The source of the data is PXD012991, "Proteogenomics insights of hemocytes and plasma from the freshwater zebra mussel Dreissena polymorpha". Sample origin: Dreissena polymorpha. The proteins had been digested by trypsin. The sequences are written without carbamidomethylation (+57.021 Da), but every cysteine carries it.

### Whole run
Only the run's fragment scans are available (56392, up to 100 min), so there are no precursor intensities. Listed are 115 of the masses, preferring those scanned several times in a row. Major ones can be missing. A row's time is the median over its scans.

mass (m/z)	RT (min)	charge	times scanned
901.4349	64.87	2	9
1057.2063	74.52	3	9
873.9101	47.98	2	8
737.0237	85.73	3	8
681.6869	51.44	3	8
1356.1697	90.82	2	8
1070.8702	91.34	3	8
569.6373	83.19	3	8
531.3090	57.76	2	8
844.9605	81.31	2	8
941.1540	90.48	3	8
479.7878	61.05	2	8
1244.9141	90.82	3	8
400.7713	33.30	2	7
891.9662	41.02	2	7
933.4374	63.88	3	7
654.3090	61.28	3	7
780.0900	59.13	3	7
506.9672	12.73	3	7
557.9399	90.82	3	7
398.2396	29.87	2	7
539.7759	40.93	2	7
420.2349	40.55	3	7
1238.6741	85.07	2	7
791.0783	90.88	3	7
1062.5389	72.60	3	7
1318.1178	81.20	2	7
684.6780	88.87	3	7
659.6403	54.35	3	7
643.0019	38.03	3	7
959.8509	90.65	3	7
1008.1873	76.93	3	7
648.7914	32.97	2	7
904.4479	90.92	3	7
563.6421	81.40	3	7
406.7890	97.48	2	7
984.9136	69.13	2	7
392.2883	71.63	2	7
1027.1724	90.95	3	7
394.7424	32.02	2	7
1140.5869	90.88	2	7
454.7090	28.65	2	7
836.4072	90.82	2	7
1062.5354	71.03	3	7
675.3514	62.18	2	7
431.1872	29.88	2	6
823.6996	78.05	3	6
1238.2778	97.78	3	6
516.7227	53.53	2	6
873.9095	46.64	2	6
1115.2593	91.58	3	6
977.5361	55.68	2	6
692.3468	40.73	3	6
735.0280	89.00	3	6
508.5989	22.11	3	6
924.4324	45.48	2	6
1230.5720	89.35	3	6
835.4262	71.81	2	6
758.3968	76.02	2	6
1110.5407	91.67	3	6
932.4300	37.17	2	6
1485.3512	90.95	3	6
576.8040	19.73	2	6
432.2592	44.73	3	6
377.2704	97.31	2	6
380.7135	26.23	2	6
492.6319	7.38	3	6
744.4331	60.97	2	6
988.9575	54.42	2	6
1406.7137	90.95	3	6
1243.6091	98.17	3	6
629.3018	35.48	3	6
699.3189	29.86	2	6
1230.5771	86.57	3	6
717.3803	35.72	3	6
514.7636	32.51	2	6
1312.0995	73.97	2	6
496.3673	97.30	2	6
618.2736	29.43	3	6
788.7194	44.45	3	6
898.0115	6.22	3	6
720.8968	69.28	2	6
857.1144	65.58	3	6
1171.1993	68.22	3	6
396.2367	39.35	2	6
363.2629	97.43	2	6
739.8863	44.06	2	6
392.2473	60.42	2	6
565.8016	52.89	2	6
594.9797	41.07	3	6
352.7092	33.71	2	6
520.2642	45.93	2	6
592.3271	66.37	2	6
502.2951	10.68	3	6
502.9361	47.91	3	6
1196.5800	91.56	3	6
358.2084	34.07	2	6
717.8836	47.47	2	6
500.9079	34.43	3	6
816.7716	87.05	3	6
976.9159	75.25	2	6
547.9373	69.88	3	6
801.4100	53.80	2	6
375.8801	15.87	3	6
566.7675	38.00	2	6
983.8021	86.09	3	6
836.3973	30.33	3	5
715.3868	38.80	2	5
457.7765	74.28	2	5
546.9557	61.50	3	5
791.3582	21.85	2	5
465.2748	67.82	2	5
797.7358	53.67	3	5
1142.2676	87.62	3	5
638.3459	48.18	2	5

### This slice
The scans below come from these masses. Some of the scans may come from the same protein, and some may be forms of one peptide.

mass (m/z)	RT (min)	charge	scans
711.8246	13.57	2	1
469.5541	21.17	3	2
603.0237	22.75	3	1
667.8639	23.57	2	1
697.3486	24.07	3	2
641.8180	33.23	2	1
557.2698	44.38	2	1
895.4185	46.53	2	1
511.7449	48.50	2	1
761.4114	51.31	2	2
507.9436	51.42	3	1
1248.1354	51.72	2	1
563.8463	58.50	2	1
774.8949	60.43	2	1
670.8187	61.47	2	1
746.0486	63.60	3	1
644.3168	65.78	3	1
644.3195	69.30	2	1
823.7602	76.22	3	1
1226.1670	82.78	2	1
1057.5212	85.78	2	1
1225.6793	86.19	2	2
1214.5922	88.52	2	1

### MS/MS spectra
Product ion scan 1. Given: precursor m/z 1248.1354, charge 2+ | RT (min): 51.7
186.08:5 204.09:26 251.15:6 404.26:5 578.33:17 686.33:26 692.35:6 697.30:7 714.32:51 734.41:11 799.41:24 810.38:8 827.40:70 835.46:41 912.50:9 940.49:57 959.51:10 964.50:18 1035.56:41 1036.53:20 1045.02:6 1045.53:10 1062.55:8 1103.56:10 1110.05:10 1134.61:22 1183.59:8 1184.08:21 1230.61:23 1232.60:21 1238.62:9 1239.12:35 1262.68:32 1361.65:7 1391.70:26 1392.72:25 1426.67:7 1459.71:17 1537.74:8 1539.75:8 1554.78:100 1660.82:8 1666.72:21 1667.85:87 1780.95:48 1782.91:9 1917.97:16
Interpreted peaks: int. HL 251.15, y3 404.26, y5 578.33, a6 686.33, b6-NH3 697.30, b6 714.32, y7 734.41, a7 799.41, b7-NH3 810.38, b7 827.40, y8 835.46, b8 940.49, y17++ 959.51, y9 964.50, y10 1035.56, y19-NH3++ 1036.53, y19++ 1045.02, y19++ isotope 1045.53, b9 1103.56, y11 1134.61, b10 1232.60, p-H2O++ 1238.62, p-NH3++ 1239.12, y12 1262.68, y13 1391.70, b12 1459.71, y14-NH3 1537.74, y14 1554.78, y15 1667.85, y16 1780.95, y17 1917.97
Proposed peptide: YLEGNHLIYEQVAETGVSSTRK at M+1, 99%

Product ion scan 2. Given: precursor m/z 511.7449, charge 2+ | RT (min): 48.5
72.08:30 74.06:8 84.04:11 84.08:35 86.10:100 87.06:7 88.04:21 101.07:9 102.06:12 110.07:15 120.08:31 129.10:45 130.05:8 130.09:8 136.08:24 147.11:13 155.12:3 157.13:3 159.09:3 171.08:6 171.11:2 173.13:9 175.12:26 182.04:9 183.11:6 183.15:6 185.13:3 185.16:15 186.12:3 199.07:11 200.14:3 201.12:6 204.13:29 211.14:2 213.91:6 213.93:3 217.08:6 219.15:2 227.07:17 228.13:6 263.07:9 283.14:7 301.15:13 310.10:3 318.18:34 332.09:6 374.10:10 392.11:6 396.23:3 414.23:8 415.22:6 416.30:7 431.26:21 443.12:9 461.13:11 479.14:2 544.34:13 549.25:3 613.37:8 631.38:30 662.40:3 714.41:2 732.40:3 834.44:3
Interpreted peaks: immonium K-NH3 84.08, immonium L/I 86.10, immonium N 87.06, immonium D 88.04, a1 102.06, y1-H2O 129.10, b1 130.05, y1-NH3 130.09, y1 147.11, int. SL-CO 173.13, int. SL-H2O 183.11, y2-H2O 186.12, int. LN-CO 200.14, int. SL 201.12, y2 204.13, a2 217.08, b2-H2O 227.07, int. LN 228.13, int. DM(ox) 263.07, y3-NH3 301.15, y3 318.18, b3-H2O 374.10, b3 392.11, y4-NH3 414.23, y4 431.26, b4-H2O 461.13, b4 479.14, y5 544.34, y6-H2O 613.37, y6 631.38
Proposed peptide: (ac)-SDM(ox)SLLNGK, 99%

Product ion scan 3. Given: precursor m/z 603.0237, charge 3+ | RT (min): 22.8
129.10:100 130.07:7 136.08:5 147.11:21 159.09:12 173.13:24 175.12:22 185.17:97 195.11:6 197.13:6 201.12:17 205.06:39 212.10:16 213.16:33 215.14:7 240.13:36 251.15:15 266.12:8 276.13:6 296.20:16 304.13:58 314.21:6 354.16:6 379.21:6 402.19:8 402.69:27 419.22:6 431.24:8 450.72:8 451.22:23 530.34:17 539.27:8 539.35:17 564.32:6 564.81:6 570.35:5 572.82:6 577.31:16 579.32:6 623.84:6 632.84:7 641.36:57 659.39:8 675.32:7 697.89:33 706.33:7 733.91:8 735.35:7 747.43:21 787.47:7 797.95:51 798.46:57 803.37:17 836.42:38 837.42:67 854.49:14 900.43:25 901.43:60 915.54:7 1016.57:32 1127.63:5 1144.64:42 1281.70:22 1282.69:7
Interpreted peaks: y1-H2O 129.10, y1 147.11, a2 185.17, b2 213.16, b3-H2O 296.20, b3 314.21, int. IHQ 379.21, y4 530.34, y9-NH3++ 564.32, y9++ 572.82, y10-NH3++ 632.84, y10++ 641.36, y5 659.39, y11++ 697.89, y12++ 747.43, y13++ 797.95, y13++ isotope 798.46, y14++ 854.49, y7 915.54, y9-NH3 1127.63, y9 1144.64, y10 1281.70
Proposed peptide: VLTVIHQTQKENLRK, 99%

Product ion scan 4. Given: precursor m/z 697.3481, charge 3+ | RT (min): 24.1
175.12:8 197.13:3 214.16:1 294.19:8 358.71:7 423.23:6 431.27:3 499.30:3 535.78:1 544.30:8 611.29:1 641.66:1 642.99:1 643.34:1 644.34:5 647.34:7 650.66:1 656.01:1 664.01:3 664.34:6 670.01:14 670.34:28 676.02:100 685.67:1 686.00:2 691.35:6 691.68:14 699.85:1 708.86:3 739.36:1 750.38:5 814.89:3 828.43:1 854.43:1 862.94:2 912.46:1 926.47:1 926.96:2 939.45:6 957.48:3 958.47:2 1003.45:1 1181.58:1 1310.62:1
Interpreted peaks: -
Proposed peptide: no reliable match

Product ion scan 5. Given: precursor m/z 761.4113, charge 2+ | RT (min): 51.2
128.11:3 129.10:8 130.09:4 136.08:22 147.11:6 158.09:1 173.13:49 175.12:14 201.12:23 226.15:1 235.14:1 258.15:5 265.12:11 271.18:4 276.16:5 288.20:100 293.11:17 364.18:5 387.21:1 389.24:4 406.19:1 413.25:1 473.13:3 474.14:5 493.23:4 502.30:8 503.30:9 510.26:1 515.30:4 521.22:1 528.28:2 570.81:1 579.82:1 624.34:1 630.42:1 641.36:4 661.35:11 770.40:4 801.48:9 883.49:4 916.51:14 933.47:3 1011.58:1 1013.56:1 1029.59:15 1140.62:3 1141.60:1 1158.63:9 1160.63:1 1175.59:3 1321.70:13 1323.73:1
Interpreted peaks: y1-H2O 129.10, y1-NH3 130.09, immonium Y 136.08, y1 147.11, a2 173.13, b2 201.12, y2-H2O 258.15, int. YE-CO 265.12, y2 276.16, int. YE 293.11, b3 364.18, y3 389.24, int. YEL 406.19, int. GNKL 413.25, b4 493.23, y9++ 515.30, int. YELD 521.22, y10-H2O++ 570.81, y10++ 579.82, y5 630.42, y11++ 661.35, y7 801.48, y8 916.51, y9-H2O 1011.58, y9 1029.59, y10-H2O 1140.62, y10-NH3 1141.60, y10 1158.63, y11 1321.70
Proposed peptide: TVYELDGNKLLEK, 99%

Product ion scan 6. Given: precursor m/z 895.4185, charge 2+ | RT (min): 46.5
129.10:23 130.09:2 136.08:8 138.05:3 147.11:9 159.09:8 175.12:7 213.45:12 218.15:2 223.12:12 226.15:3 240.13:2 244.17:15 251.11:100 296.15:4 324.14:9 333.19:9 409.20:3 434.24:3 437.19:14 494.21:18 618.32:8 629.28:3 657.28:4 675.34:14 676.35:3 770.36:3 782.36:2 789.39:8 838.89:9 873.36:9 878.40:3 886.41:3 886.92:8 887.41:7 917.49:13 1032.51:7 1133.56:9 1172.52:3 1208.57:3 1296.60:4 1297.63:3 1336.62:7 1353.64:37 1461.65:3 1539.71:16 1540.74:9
Interpreted peaks: y1-H2O 129.10, y1-NH3 130.09, immonium Y 136.08, y1 147.11, immonium W 159.09, a2 223.12, b2 251.11, int. HW-CO 296.15, int. HW 324.14, y2 333.19, a3 409.20, y3 434.24, b3 437.19, b4 494.21, y5 618.32, a5 629.28, b5 657.28, y6 675.34, y13++ 770.36, y7 789.39, y14++ 838.89, b7 873.36, p-H2O++ 886.41, y8 917.49, y9 1032.51, y10 1133.56, b10 1172.52, y12-NH3 1336.62, y12 1353.64, y13 1539.71
Proposed peptide: (ac)-AHWGYTDKNGPSTWK, 99%

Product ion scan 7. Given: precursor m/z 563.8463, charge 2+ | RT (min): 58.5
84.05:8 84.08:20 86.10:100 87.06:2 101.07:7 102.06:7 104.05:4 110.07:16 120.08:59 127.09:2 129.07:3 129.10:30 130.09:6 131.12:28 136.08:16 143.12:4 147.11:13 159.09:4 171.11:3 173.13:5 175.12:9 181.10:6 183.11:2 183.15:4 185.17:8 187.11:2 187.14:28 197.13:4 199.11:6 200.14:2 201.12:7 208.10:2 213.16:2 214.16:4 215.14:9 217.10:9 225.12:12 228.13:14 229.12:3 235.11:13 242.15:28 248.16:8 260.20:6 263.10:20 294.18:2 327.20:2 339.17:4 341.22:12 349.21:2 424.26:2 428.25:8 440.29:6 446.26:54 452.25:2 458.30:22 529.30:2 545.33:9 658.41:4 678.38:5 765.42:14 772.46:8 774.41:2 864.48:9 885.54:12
Interpreted peaks: immonium Q-NH3 84.05, immonium K-NH3 84.08, immonium L/I 86.10, immonium N 87.06, immonium Q 101.07, y1-H2O 129.10, y1-NH3 130.09, y1 147.11, a2 214.16, b2-NH3 225.12, b2 242.15, y2 248.16, int. NIV 327.20, int. LNI 341.22, y3 349.21, int. NIVP 424.26, y4-H2O 428.25, int. LNIV 440.29, y4 446.26, b4-NH3 452.25, y5 545.33, y6 658.41, y7 772.46, y8 885.54
Proposed peptide: LQLNIVPTTK, 99%
Probable co-eluting peptide: FDVSGYPTLK, 2+, precursor 563.79. Ions: y2 260.20, b2 263.10, y4 458.30, y6 678.38, y7 765.42, y8 864.48

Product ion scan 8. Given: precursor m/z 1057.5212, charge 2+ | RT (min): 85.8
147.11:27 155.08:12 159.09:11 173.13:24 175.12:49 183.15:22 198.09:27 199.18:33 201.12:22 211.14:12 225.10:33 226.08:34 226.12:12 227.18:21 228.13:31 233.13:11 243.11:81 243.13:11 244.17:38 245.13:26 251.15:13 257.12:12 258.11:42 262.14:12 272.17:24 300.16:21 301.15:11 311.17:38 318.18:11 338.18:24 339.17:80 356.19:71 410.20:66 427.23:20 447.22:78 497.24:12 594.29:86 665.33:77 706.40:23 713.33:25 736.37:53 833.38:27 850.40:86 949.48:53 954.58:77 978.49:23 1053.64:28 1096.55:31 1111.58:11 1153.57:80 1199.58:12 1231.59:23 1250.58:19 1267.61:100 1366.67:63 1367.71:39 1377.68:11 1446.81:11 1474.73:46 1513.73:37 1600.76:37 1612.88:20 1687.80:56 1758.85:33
Interpreted peaks: y1 147.11, b2-H2O 225.10, b2-NH3 226.08, int. NL 228.13, b2 243.11, int. NAA 257.12, y2 262.14, b3-H2O 338.18, b3-NH3 339.17, b3 356.19, b4-NH3 410.20, b4 427.23, y4 447.22, b5-NH3 497.24, y5 594.29, y6 665.33, y7 736.37, y8-NH3 833.38, y8 850.40, y9 949.48, y10 1096.55, y11 1153.57, y12-NH3 1250.58, y12 1267.61, y13 1366.67, y14 1513.73, y15 1600.76, y16 1687.80, y17 1758.85
Proposed peptide: QNLASSFVNGFVNAAFGQDK, 99%

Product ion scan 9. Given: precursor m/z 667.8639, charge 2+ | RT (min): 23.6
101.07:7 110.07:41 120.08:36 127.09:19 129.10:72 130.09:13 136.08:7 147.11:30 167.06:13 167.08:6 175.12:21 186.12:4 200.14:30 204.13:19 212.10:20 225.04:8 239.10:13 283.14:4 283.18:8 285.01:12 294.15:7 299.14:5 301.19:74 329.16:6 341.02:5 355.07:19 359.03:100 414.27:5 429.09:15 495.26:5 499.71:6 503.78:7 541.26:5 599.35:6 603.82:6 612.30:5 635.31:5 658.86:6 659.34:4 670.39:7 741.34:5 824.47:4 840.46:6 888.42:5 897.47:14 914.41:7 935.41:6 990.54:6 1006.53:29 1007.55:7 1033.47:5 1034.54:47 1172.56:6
Interpreted peaks: immonium H 110.07, y1-H2O 129.10, y1-NH3 130.09, y1 147.11, y2-H2O 186.12, y2 204.13, y3-H2O 283.18, y3 301.19, b3 329.16, y5 495.26, p-H2O++ 658.86, b8 840.46, b9 897.47, b10 1034.54
Proposed peptide: RGDIVGIEGHPGK, 99%

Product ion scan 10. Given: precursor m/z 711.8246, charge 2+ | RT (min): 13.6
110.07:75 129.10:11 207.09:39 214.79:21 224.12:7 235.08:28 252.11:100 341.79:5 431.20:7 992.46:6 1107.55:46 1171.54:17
Interpreted peaks: immonium H 110.07, y1-H2O 129.10, a2 224.12, b2-NH3 235.08, b2 252.11, y3 431.20, b9 992.46, y10-CH4SO 1107.55, y10 1171.54
Proposed peptide: HNPDTENLAHM(ox)K, 60%; other, 40%

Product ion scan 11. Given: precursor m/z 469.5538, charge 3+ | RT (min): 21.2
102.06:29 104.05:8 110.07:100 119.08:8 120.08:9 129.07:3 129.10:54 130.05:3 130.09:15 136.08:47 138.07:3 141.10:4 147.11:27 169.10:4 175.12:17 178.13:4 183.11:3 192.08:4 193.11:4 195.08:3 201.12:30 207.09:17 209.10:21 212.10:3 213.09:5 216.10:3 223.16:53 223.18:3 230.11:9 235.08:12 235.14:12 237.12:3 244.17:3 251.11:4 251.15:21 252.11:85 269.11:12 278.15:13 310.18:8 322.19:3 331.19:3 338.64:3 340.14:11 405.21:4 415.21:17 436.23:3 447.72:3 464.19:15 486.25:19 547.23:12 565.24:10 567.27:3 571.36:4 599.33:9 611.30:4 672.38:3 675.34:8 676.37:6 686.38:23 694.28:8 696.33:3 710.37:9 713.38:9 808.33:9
Interpreted peaks: immonium E 102.06, immonium M 104.05, immonium H 110.07, y1-H2O 129.10, y1-NH3 130.09, y1 147.11, int. AH 209.10, int. NP 212.10, int. PD 213.09, b2-NH3 235.08, b2 252.11, int. HM 269.11, y2 278.15, int. LAH 322.19, b6-H2O++ 338.64, int. AHM 340.14, y3 415.21, int. NLAH 436.23, b4 464.19, y4 486.25, b5-H2O 547.23, b5 565.24, y5 599.33, b6 694.28, y6 713.38, b7 808.33
Proposed peptide: HNPDTENLAHMK, 99%

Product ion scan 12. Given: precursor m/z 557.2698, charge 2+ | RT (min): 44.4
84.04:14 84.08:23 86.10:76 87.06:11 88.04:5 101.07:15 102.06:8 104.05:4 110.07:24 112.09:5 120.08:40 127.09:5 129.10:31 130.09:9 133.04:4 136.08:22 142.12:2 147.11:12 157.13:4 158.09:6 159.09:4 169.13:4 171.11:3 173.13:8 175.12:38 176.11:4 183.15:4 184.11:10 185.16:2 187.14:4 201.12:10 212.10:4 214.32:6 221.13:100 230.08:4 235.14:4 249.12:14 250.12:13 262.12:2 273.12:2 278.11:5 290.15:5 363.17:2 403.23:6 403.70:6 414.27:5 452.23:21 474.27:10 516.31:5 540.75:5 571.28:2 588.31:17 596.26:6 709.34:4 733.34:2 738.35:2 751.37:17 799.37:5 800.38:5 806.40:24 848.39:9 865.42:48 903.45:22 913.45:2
Interpreted peaks: immonium L/I 86.10, immonium N 87.06, immonium D 88.04, immonium R-NH3 112.09, immonium F 120.08, immonium Y 136.08, y1-NH3 158.09, y1 175.12, a2 221.13, b2 249.12, int. NY-CO 250.12, int. FN 262.12, y2-NH3 273.12, int. NY 278.11, y2 290.15, b3 363.17, y3 403.23, y4 474.27, y5-NH3 571.28, y5 588.31, y6 751.37, y7-NH3 848.39, y7 865.42
Proposed peptide: TFNYNAIDR, 99%

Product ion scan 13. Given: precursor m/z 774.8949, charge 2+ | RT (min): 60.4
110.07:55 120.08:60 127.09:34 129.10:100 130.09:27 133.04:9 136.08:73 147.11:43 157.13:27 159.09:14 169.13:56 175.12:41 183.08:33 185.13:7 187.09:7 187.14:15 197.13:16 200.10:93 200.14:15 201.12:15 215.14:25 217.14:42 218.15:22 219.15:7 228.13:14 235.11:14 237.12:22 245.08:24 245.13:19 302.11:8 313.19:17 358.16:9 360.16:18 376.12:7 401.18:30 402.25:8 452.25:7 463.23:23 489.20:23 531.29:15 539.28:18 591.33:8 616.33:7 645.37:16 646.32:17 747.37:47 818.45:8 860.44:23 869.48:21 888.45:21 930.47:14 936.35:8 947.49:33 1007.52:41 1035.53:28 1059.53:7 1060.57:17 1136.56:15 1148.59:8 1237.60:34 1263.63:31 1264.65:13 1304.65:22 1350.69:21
Interpreted peaks: y1-H2O 129.10, y1-NH3 130.09, y1 147.11, y2-H2O 200.14, y2-NH3 201.12, a2 217.14, y2 218.15, b2 245.13, b3 360.16, int. MDE 376.12, y4 463.23, b4 489.20, y5 591.33, y7 818.45, y8-NH3 930.47, y8 947.49, y9 1060.57, y11 1304.65
Proposed peptide: LMDEIENLKNMAK, 99%

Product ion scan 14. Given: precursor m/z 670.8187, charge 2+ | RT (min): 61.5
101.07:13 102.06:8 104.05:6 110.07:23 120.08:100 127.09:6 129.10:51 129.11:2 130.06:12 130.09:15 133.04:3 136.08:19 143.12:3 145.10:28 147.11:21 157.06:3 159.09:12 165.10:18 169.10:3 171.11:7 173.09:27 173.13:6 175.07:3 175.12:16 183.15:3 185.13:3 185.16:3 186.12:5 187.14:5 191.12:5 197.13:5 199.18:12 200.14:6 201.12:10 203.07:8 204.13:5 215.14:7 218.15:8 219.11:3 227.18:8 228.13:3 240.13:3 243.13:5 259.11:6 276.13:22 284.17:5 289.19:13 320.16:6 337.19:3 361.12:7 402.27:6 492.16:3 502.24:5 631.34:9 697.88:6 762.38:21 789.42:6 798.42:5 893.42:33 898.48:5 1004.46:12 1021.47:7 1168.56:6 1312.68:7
Interpreted peaks: immonium Q 101.07, immonium M 104.05, immonium F 120.08, y1-H2O 129.10, y1-NH3 130.09, a2 145.10, y1 147.11, b2 173.09, int. IA 185.13, int. AF-CO 191.12, y2-H2O 200.14, y2-NH3 201.12, y2 218.15, int. AF 219.11, int. FQ 276.13, y3 289.19, b3 320.16, int. MND 361.12, y4 402.27, int. MMND 492.16, y9-H2O++ 502.24, y6 631.34, y7 762.38, y8 893.42, y9-NH3 1004.46, y9 1021.47, y10 1168.56
Proposed peptide: TAFQMMNDIAAK, 99%

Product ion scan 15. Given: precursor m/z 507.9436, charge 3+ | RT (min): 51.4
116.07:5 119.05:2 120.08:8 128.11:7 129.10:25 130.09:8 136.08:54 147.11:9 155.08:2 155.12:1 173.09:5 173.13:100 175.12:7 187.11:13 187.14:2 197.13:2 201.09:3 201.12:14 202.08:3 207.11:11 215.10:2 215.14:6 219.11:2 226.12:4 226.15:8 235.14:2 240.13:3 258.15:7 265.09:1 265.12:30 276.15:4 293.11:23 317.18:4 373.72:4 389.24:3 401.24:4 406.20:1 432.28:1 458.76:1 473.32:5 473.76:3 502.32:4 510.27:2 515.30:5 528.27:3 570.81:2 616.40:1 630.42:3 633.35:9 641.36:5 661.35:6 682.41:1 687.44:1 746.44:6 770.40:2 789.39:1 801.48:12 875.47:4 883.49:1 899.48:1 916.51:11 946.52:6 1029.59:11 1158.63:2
Same neutral mass as scan 5, in a different charge state and at about the same time. Shared peaks include scan 5's y3, y5, y7, y8, y9, y9++, y10 and y11++.
Interpreted peaks: y1-H2O 129.10, y1-NH3 130.09, immonium Y 136.08, y1 147.11, a2 173.13, b2 201.12, y2-H2O 258.15, int. YE-CO 265.12, y2 276.15, int. YE 293.11, y3 389.24, y7++ 401.24, int. YEL 406.20, y8++ 458.76, y4 502.32, y9++ 515.30, y10-H2O++ 570.81, y5 630.42, y11++ 661.35, y7 801.48, y8-NH3 899.48, y8 916.51, y9 1029.59, y10 1158.63
Proposed peptide: TVYELDGNKLLEK, 99%

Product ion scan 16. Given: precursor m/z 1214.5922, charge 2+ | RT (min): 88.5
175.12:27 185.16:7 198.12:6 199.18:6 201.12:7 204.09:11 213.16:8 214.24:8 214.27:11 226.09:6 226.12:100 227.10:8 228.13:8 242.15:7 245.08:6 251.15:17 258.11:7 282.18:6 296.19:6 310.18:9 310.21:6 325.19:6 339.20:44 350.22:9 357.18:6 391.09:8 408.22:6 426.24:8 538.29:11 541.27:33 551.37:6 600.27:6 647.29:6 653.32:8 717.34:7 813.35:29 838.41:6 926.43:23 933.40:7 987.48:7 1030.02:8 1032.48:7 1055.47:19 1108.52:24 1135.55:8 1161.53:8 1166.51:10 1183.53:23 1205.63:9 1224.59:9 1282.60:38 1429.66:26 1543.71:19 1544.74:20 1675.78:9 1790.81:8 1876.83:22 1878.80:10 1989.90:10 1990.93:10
Interpreted peaks: a2 185.16, b2 213.16, y2 310.18, b3 310.21, int. LPQ 339.20, int. VQE 357.18, int. CDD 391.09, int. PQLS 426.24, y4 538.29, y5 653.32, y6 813.35, y7 926.43, y8 1055.47, y9-NH3 1166.51, y9 1183.53, y10 1282.60, y11 1429.66, y12 1543.71, y15 1876.83, y16 1989.90
Proposed peptide: VLPQLSDMNFVQELCDDLYK at M+1, 95%

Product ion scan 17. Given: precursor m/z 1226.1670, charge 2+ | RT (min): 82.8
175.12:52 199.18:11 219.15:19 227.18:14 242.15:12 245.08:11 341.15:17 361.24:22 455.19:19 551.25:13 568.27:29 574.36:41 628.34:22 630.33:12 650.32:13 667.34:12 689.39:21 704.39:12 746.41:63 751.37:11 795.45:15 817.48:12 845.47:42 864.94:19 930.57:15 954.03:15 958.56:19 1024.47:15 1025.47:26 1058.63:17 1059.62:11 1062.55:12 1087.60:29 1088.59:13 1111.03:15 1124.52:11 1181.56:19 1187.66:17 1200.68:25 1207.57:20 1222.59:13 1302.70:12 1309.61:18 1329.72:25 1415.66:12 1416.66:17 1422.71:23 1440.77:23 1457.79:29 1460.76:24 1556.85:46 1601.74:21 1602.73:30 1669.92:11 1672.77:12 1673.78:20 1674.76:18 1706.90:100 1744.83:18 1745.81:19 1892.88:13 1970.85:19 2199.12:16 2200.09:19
Interpreted peaks: a2 199.18, b2 227.18, int. PEN 341.15, y3 361.24, int. PENN 455.19, int. PENNI 568.27, y5 574.36, int. PENNIV 667.34, y6 689.39, y7 746.41, y8 845.47, y9 958.56, y19++ 1062.55, y10 1087.60, y11 1200.68, y12 1329.72, y13-NH3 1440.77, y13 1457.79, y14 1556.85, y15 1669.92
Proposed peptide: LLTPENNIVQEIEIVGN(deam)NVTLK, 95%

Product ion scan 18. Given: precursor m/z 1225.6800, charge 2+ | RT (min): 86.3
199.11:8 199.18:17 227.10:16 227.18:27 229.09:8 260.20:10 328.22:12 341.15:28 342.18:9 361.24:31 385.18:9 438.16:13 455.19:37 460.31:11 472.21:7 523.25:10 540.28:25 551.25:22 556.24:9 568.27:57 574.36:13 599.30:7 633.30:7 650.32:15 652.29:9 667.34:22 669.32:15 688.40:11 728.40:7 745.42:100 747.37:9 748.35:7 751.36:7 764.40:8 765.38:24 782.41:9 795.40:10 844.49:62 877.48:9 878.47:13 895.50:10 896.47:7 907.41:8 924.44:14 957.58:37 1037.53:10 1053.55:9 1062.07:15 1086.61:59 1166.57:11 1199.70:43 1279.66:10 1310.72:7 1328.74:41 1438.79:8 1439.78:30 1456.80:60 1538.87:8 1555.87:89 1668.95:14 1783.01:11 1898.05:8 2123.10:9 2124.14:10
Relative to scan 17, the neutral mass is about 0.97 Da lighter. The peaks in common include scan 17's b2, y3 and y5. Shifted by that mass: scan 17's y6 to 688.40, y7 to 745.42, y8 to 844.49, y9 to 957.58, y10 to 1086.61.
Interpreted peaks: int. TP 199.11, a2 199.18, int. PE 227.10, b2 227.18, int. NN 229.09, y2 260.20, b3 328.22, int. PEN 341.15, y3 361.24, int. VGNN 385.18, int. PENN 455.19, y4 460.31, int. PENNI 568.27, y5 574.36, int. PENNIV 667.34, y6 688.40, y7-NH3 728.40, y7 745.42, b7-H2O 764.40, b7-NH3 765.38, b7 782.41, y8 844.49, b8-H2O 877.48, b8-NH3 878.47, b8 895.50, y9 957.58, y19-NH3++ 1053.55, y19++ 1062.07, y10 1086.61, y11 1199.70, y12-H2O 1310.72, y12 1328.74, y13-H2O 1438.79, y13-NH3 1439.78, y13 1456.80, y14 1555.87, y15 1668.95, y16 1783.01
Proposed peptide: LLTPENNIVQEIEIVGNNVTLK, 99%

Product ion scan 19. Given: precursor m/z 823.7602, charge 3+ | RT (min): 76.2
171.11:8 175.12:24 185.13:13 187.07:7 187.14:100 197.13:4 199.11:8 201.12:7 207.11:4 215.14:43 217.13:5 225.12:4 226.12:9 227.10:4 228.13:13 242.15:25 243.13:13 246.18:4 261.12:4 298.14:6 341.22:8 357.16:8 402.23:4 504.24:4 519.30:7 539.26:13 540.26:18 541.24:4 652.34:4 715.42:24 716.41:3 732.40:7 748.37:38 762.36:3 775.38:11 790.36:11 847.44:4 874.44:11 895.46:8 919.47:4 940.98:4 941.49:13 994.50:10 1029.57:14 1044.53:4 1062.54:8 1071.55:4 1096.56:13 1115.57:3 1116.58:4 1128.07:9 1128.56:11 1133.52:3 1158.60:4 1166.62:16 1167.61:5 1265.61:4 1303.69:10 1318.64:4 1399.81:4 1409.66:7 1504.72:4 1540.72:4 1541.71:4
Interpreted peaks: a2 187.14, b2-H2O 197.13, b2 215.14, y2 246.18, int. PVC 357.16, y4 519.30, y11++ 652.34, y6 715.42, y16++ 940.98, y9 1029.57, y19++ 1062.54, y20++ 1128.07, y10 1166.62, y11 1303.69
Proposed peptide: TIMGSVSDYIVHHSNIPVCIVK, 90%

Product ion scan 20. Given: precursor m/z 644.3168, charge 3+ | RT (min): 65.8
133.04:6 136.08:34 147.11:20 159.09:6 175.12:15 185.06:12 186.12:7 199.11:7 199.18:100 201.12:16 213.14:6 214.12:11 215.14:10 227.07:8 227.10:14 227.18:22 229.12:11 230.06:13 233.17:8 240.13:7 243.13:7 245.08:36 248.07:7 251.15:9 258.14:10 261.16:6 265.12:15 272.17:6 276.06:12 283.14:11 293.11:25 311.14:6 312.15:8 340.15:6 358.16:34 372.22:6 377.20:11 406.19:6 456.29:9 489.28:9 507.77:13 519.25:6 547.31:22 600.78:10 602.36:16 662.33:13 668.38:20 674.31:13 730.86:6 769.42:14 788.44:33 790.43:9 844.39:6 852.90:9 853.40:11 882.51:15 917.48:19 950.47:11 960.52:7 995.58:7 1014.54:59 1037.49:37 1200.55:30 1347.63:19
Interpreted peaks: immonium C(cam) 133.04, immonium Y 136.08, y1 147.11, a2 199.18, b2 227.18, y2-H2O 258.14, int. IED-H2O 340.15, int. IED 358.16, y3 377.20, y9++ 519.25, y5 547.31, y10++ 600.78, y6 662.33, y11++ 674.31, y12++ 730.86, y7 790.43, y14-NH3++ 844.39, y14++ 852.90, y14++ isotope 853.40, y8 950.47, y9 1037.49, y10 1200.55, y11 1347.63
Proposed peptide: LIEDIFYSCKDGLTEK, 90%

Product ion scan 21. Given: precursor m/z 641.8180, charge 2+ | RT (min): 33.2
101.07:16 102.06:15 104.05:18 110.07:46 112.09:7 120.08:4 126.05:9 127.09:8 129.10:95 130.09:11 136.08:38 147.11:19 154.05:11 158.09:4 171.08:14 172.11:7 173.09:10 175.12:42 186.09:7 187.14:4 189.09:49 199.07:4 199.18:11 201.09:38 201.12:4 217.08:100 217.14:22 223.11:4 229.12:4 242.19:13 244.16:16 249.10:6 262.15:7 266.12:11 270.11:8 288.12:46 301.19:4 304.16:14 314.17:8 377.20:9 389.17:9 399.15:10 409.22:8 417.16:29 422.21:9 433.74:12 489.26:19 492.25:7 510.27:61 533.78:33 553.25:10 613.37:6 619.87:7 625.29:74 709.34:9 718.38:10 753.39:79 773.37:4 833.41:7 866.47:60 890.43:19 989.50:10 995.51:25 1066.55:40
Interpreted peaks: immonium E 102.06, immonium R-NH3 112.09, immonium F 120.08, y1-NH3 158.09, int. EA-CO 173.09, y1 175.12, a2 189.09, b2-H2O 199.07, int. EA 201.09, b2 217.08, int. LK 242.19, y2 262.15, b3-H2O 270.11, b3 288.12, int. AEL 314.17, y6++ 377.20, a4 389.17, b4-H2O 399.15, y3 409.22, b4 417.16, y7++ 433.74, y8-H2O++ 489.26, y4-H2O 492.25, y4 510.27, y9++ 533.78, y5 625.29, y6 753.39, b7 773.37, y7 866.47, y8 995.51, y9 1066.55
Proposed peptide: SEAELKDTFSR, 99%

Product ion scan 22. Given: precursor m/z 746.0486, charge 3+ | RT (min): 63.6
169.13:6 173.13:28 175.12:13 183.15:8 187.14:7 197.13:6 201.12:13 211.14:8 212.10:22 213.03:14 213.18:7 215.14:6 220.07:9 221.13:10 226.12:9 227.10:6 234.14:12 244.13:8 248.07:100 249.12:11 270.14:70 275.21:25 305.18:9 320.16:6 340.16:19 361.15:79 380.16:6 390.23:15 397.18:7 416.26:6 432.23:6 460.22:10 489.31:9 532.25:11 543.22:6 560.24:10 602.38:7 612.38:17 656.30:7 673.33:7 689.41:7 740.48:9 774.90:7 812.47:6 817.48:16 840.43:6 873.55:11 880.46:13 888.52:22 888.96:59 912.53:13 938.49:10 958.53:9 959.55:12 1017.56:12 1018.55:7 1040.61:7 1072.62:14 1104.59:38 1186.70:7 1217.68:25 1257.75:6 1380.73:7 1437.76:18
Interpreted peaks: int. VP-CO 169.13, int. LS-CO 173.13, int. VP 197.13, int. LS 201.12, int. PN 212.10, a2 220.07, int. DK 244.13, b2 248.07, y2 275.21, int. PNQ 340.16, b3 361.15, y3 390.23, int. PNQG 397.18, a4 432.23, b4 460.22, y4 489.31, int. PNQGY 560.24, y5 602.38, int. PNQGYL 673.33, y6 689.41, y15-NH3++ 774.90, y8 817.48, y16++ 840.43, y17-NH3++ 880.46, y9 888.52, y17++ 888.96, y18++ 938.49, y10 1017.56, y11 1104.59, y12 1217.68, y13 1380.73, y14 1437.76
Proposed peptide: SCLVPNQGYLSEAGASLVDKK, 99%

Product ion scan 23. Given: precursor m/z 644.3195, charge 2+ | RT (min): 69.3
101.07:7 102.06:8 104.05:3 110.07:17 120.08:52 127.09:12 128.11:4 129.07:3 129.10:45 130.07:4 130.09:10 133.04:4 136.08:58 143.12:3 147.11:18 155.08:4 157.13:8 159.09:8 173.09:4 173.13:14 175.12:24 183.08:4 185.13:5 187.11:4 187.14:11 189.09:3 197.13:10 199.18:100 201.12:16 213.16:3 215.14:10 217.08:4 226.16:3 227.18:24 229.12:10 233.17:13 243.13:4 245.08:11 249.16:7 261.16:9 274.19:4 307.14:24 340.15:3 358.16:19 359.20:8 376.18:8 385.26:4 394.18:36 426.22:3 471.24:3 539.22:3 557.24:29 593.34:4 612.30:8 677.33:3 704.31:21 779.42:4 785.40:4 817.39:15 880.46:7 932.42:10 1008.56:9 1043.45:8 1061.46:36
Against scan 20, this peptide measures about 643.30 Da lighter. Shared peaks include that scan's b2 and y1. Shifted by that mass: scan 20's y10 to 557.24 (y4 here).
Interpreted peaks: immonium E 102.06, immonium F 120.08, y1-H2O 129.10, y1-NH3 130.09, immonium C(cam) 133.04, immonium Y 136.08, y1 147.11, a2 199.18, int. DI-CO 201.12, int. IE-CO 215.14, int. ED-CO 217.08, b2 227.18, int. DI 229.12, int. IF-CO 233.17, int. IE 243.13, int. ED 245.08, int. IF 261.16, y2 307.14, int. IED-H2O 340.15, int. IED 358.16, y3 394.18, b4 471.24, y4-H2O 539.22, y4 557.24, y5 704.31, y6 817.39, y7 932.42, y8-H2O 1043.45, y8 1061.46
Proposed peptide: LIEDIFYSCK, 99%

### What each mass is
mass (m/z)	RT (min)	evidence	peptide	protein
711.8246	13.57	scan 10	HNPDTENLAHM(ox)K (uncertain)	Endoplasmic reticulum transmembrane protein (A0A9D4MSU0), if the peptide is right
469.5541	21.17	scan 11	HNPDTENLAHMK	Endoplasmic reticulum transmembrane protein (A0A9D4MSU0)
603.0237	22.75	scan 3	VLTVIHQTQKENLRK	Large ribosomal subunit protein uL29 (A0A9D4KEH4)
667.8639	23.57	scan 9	RGDIVGIEGHPGK	Lysine--tRNA ligase (A0A9D4IE83)
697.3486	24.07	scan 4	unlabelled	-
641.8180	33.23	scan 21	SEAELKDTFSR	RPN1 N-terminal domain-containing protein (A0A9D4S0V8)
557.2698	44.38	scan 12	TFNYNAIDR	Phosphatidylinositol 4-kinase type 2 (A0A9D4EX97)
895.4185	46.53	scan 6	(ac)-AHWGYTDKNGPSTWK	Carbonic anhydrase (A0A9D4DYE4)
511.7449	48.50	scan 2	(ac)-SDM(ox)SLLNGK	Uncharacterized protein (A0A9D3Y3I4)
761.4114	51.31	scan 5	TVYELDGNKLLEK	Uncharacterized protein (A0A9D3Y3I4)
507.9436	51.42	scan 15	TVYELDGNKLLEK	Uncharacterized protein (A0A9D3Y3I4)
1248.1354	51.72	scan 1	YLEGNHLIYEQVAETGVSSTRK at M+1	Uncharacterized protein (A0A9D3Y3I4)
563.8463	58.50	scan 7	LQLNIVPTTK	Phosphatidylinositol 4-kinase type 2 (A0A9D4EX97)
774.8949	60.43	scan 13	LMDEIENLKNMAK	Endoplasmic reticulum transmembrane protein (A0A9D4MSU0)
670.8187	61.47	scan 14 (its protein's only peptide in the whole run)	TAFQMMNDIAAK	Uncharacterized protein (A0A9D4F4G9) (rests on one peptide)
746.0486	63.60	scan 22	SCLVPNQGYLSEAGASLVDKK	Phosphatidylinositol 4-kinase type 2 (A0A9D4EX97)
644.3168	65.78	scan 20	LIEDIFYSCKDGLTEK	RPN1 N-terminal domain-containing protein (A0A9D4S0V8)
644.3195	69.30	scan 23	LIEDIFYSCK	RPN1 N-terminal domain-containing protein (A0A9D4S0V8)
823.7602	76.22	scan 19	TIMGSVSDYIVHHSNIPVCIVK	UspA domain-containing protein (A0A9D4K9E2)
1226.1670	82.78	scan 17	LLTPENNIVQEIEIVGN(deam)NVTLK	Uncharacterized protein (A0A9D3Y3I4)
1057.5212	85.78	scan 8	QNLASSFVNGFVNAAFGQDK	RPN1 N-terminal domain-containing protein (A0A9D4S0V8)
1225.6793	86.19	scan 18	LLTPENNIVQEIEIVGNNVTLK	Uncharacterized protein (A0A9D3Y3I4)
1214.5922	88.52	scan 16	VLPQLSDMNFVQELCDDLYK at M+1	Phosphatidylinositol 4-kinase type 2 (A0A9D4EX97)

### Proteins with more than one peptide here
- Scans 1, 2, 5, 15, 17 and 18: 4 peptides of Uncharacterized protein (DPMN_194090, A0A9D3Y3I4). These scans cover residues 2-10, 39-60, 90-102 and 114-135 of its 139 residues.
- Scans 7, 12, 16 and 22: 4 peptides of Phosphatidylinositol 4-kinase type 2 (DPMN_165679, A0A9D4EX97). These scans cover residues 138-168, 176-184 and 342-361 of its 440 residues.
- Scans 8, 20, 21 and 23: 4 peptides of RPN1 N-terminal domain-containing protein (DPMN_010339, A0A9D4S0V8). These scans cover residues 259-274, 352-371 and 528-538 of its 665 residues.
- Scans 11 and 13: 2 peptides of Endoplasmic reticulum transmembrane protein (DPMN_005092, A0A9D4MSU0). These scans cover residues 84-95 and 150-162 of its 227 residues. Scan 10 may belong here too.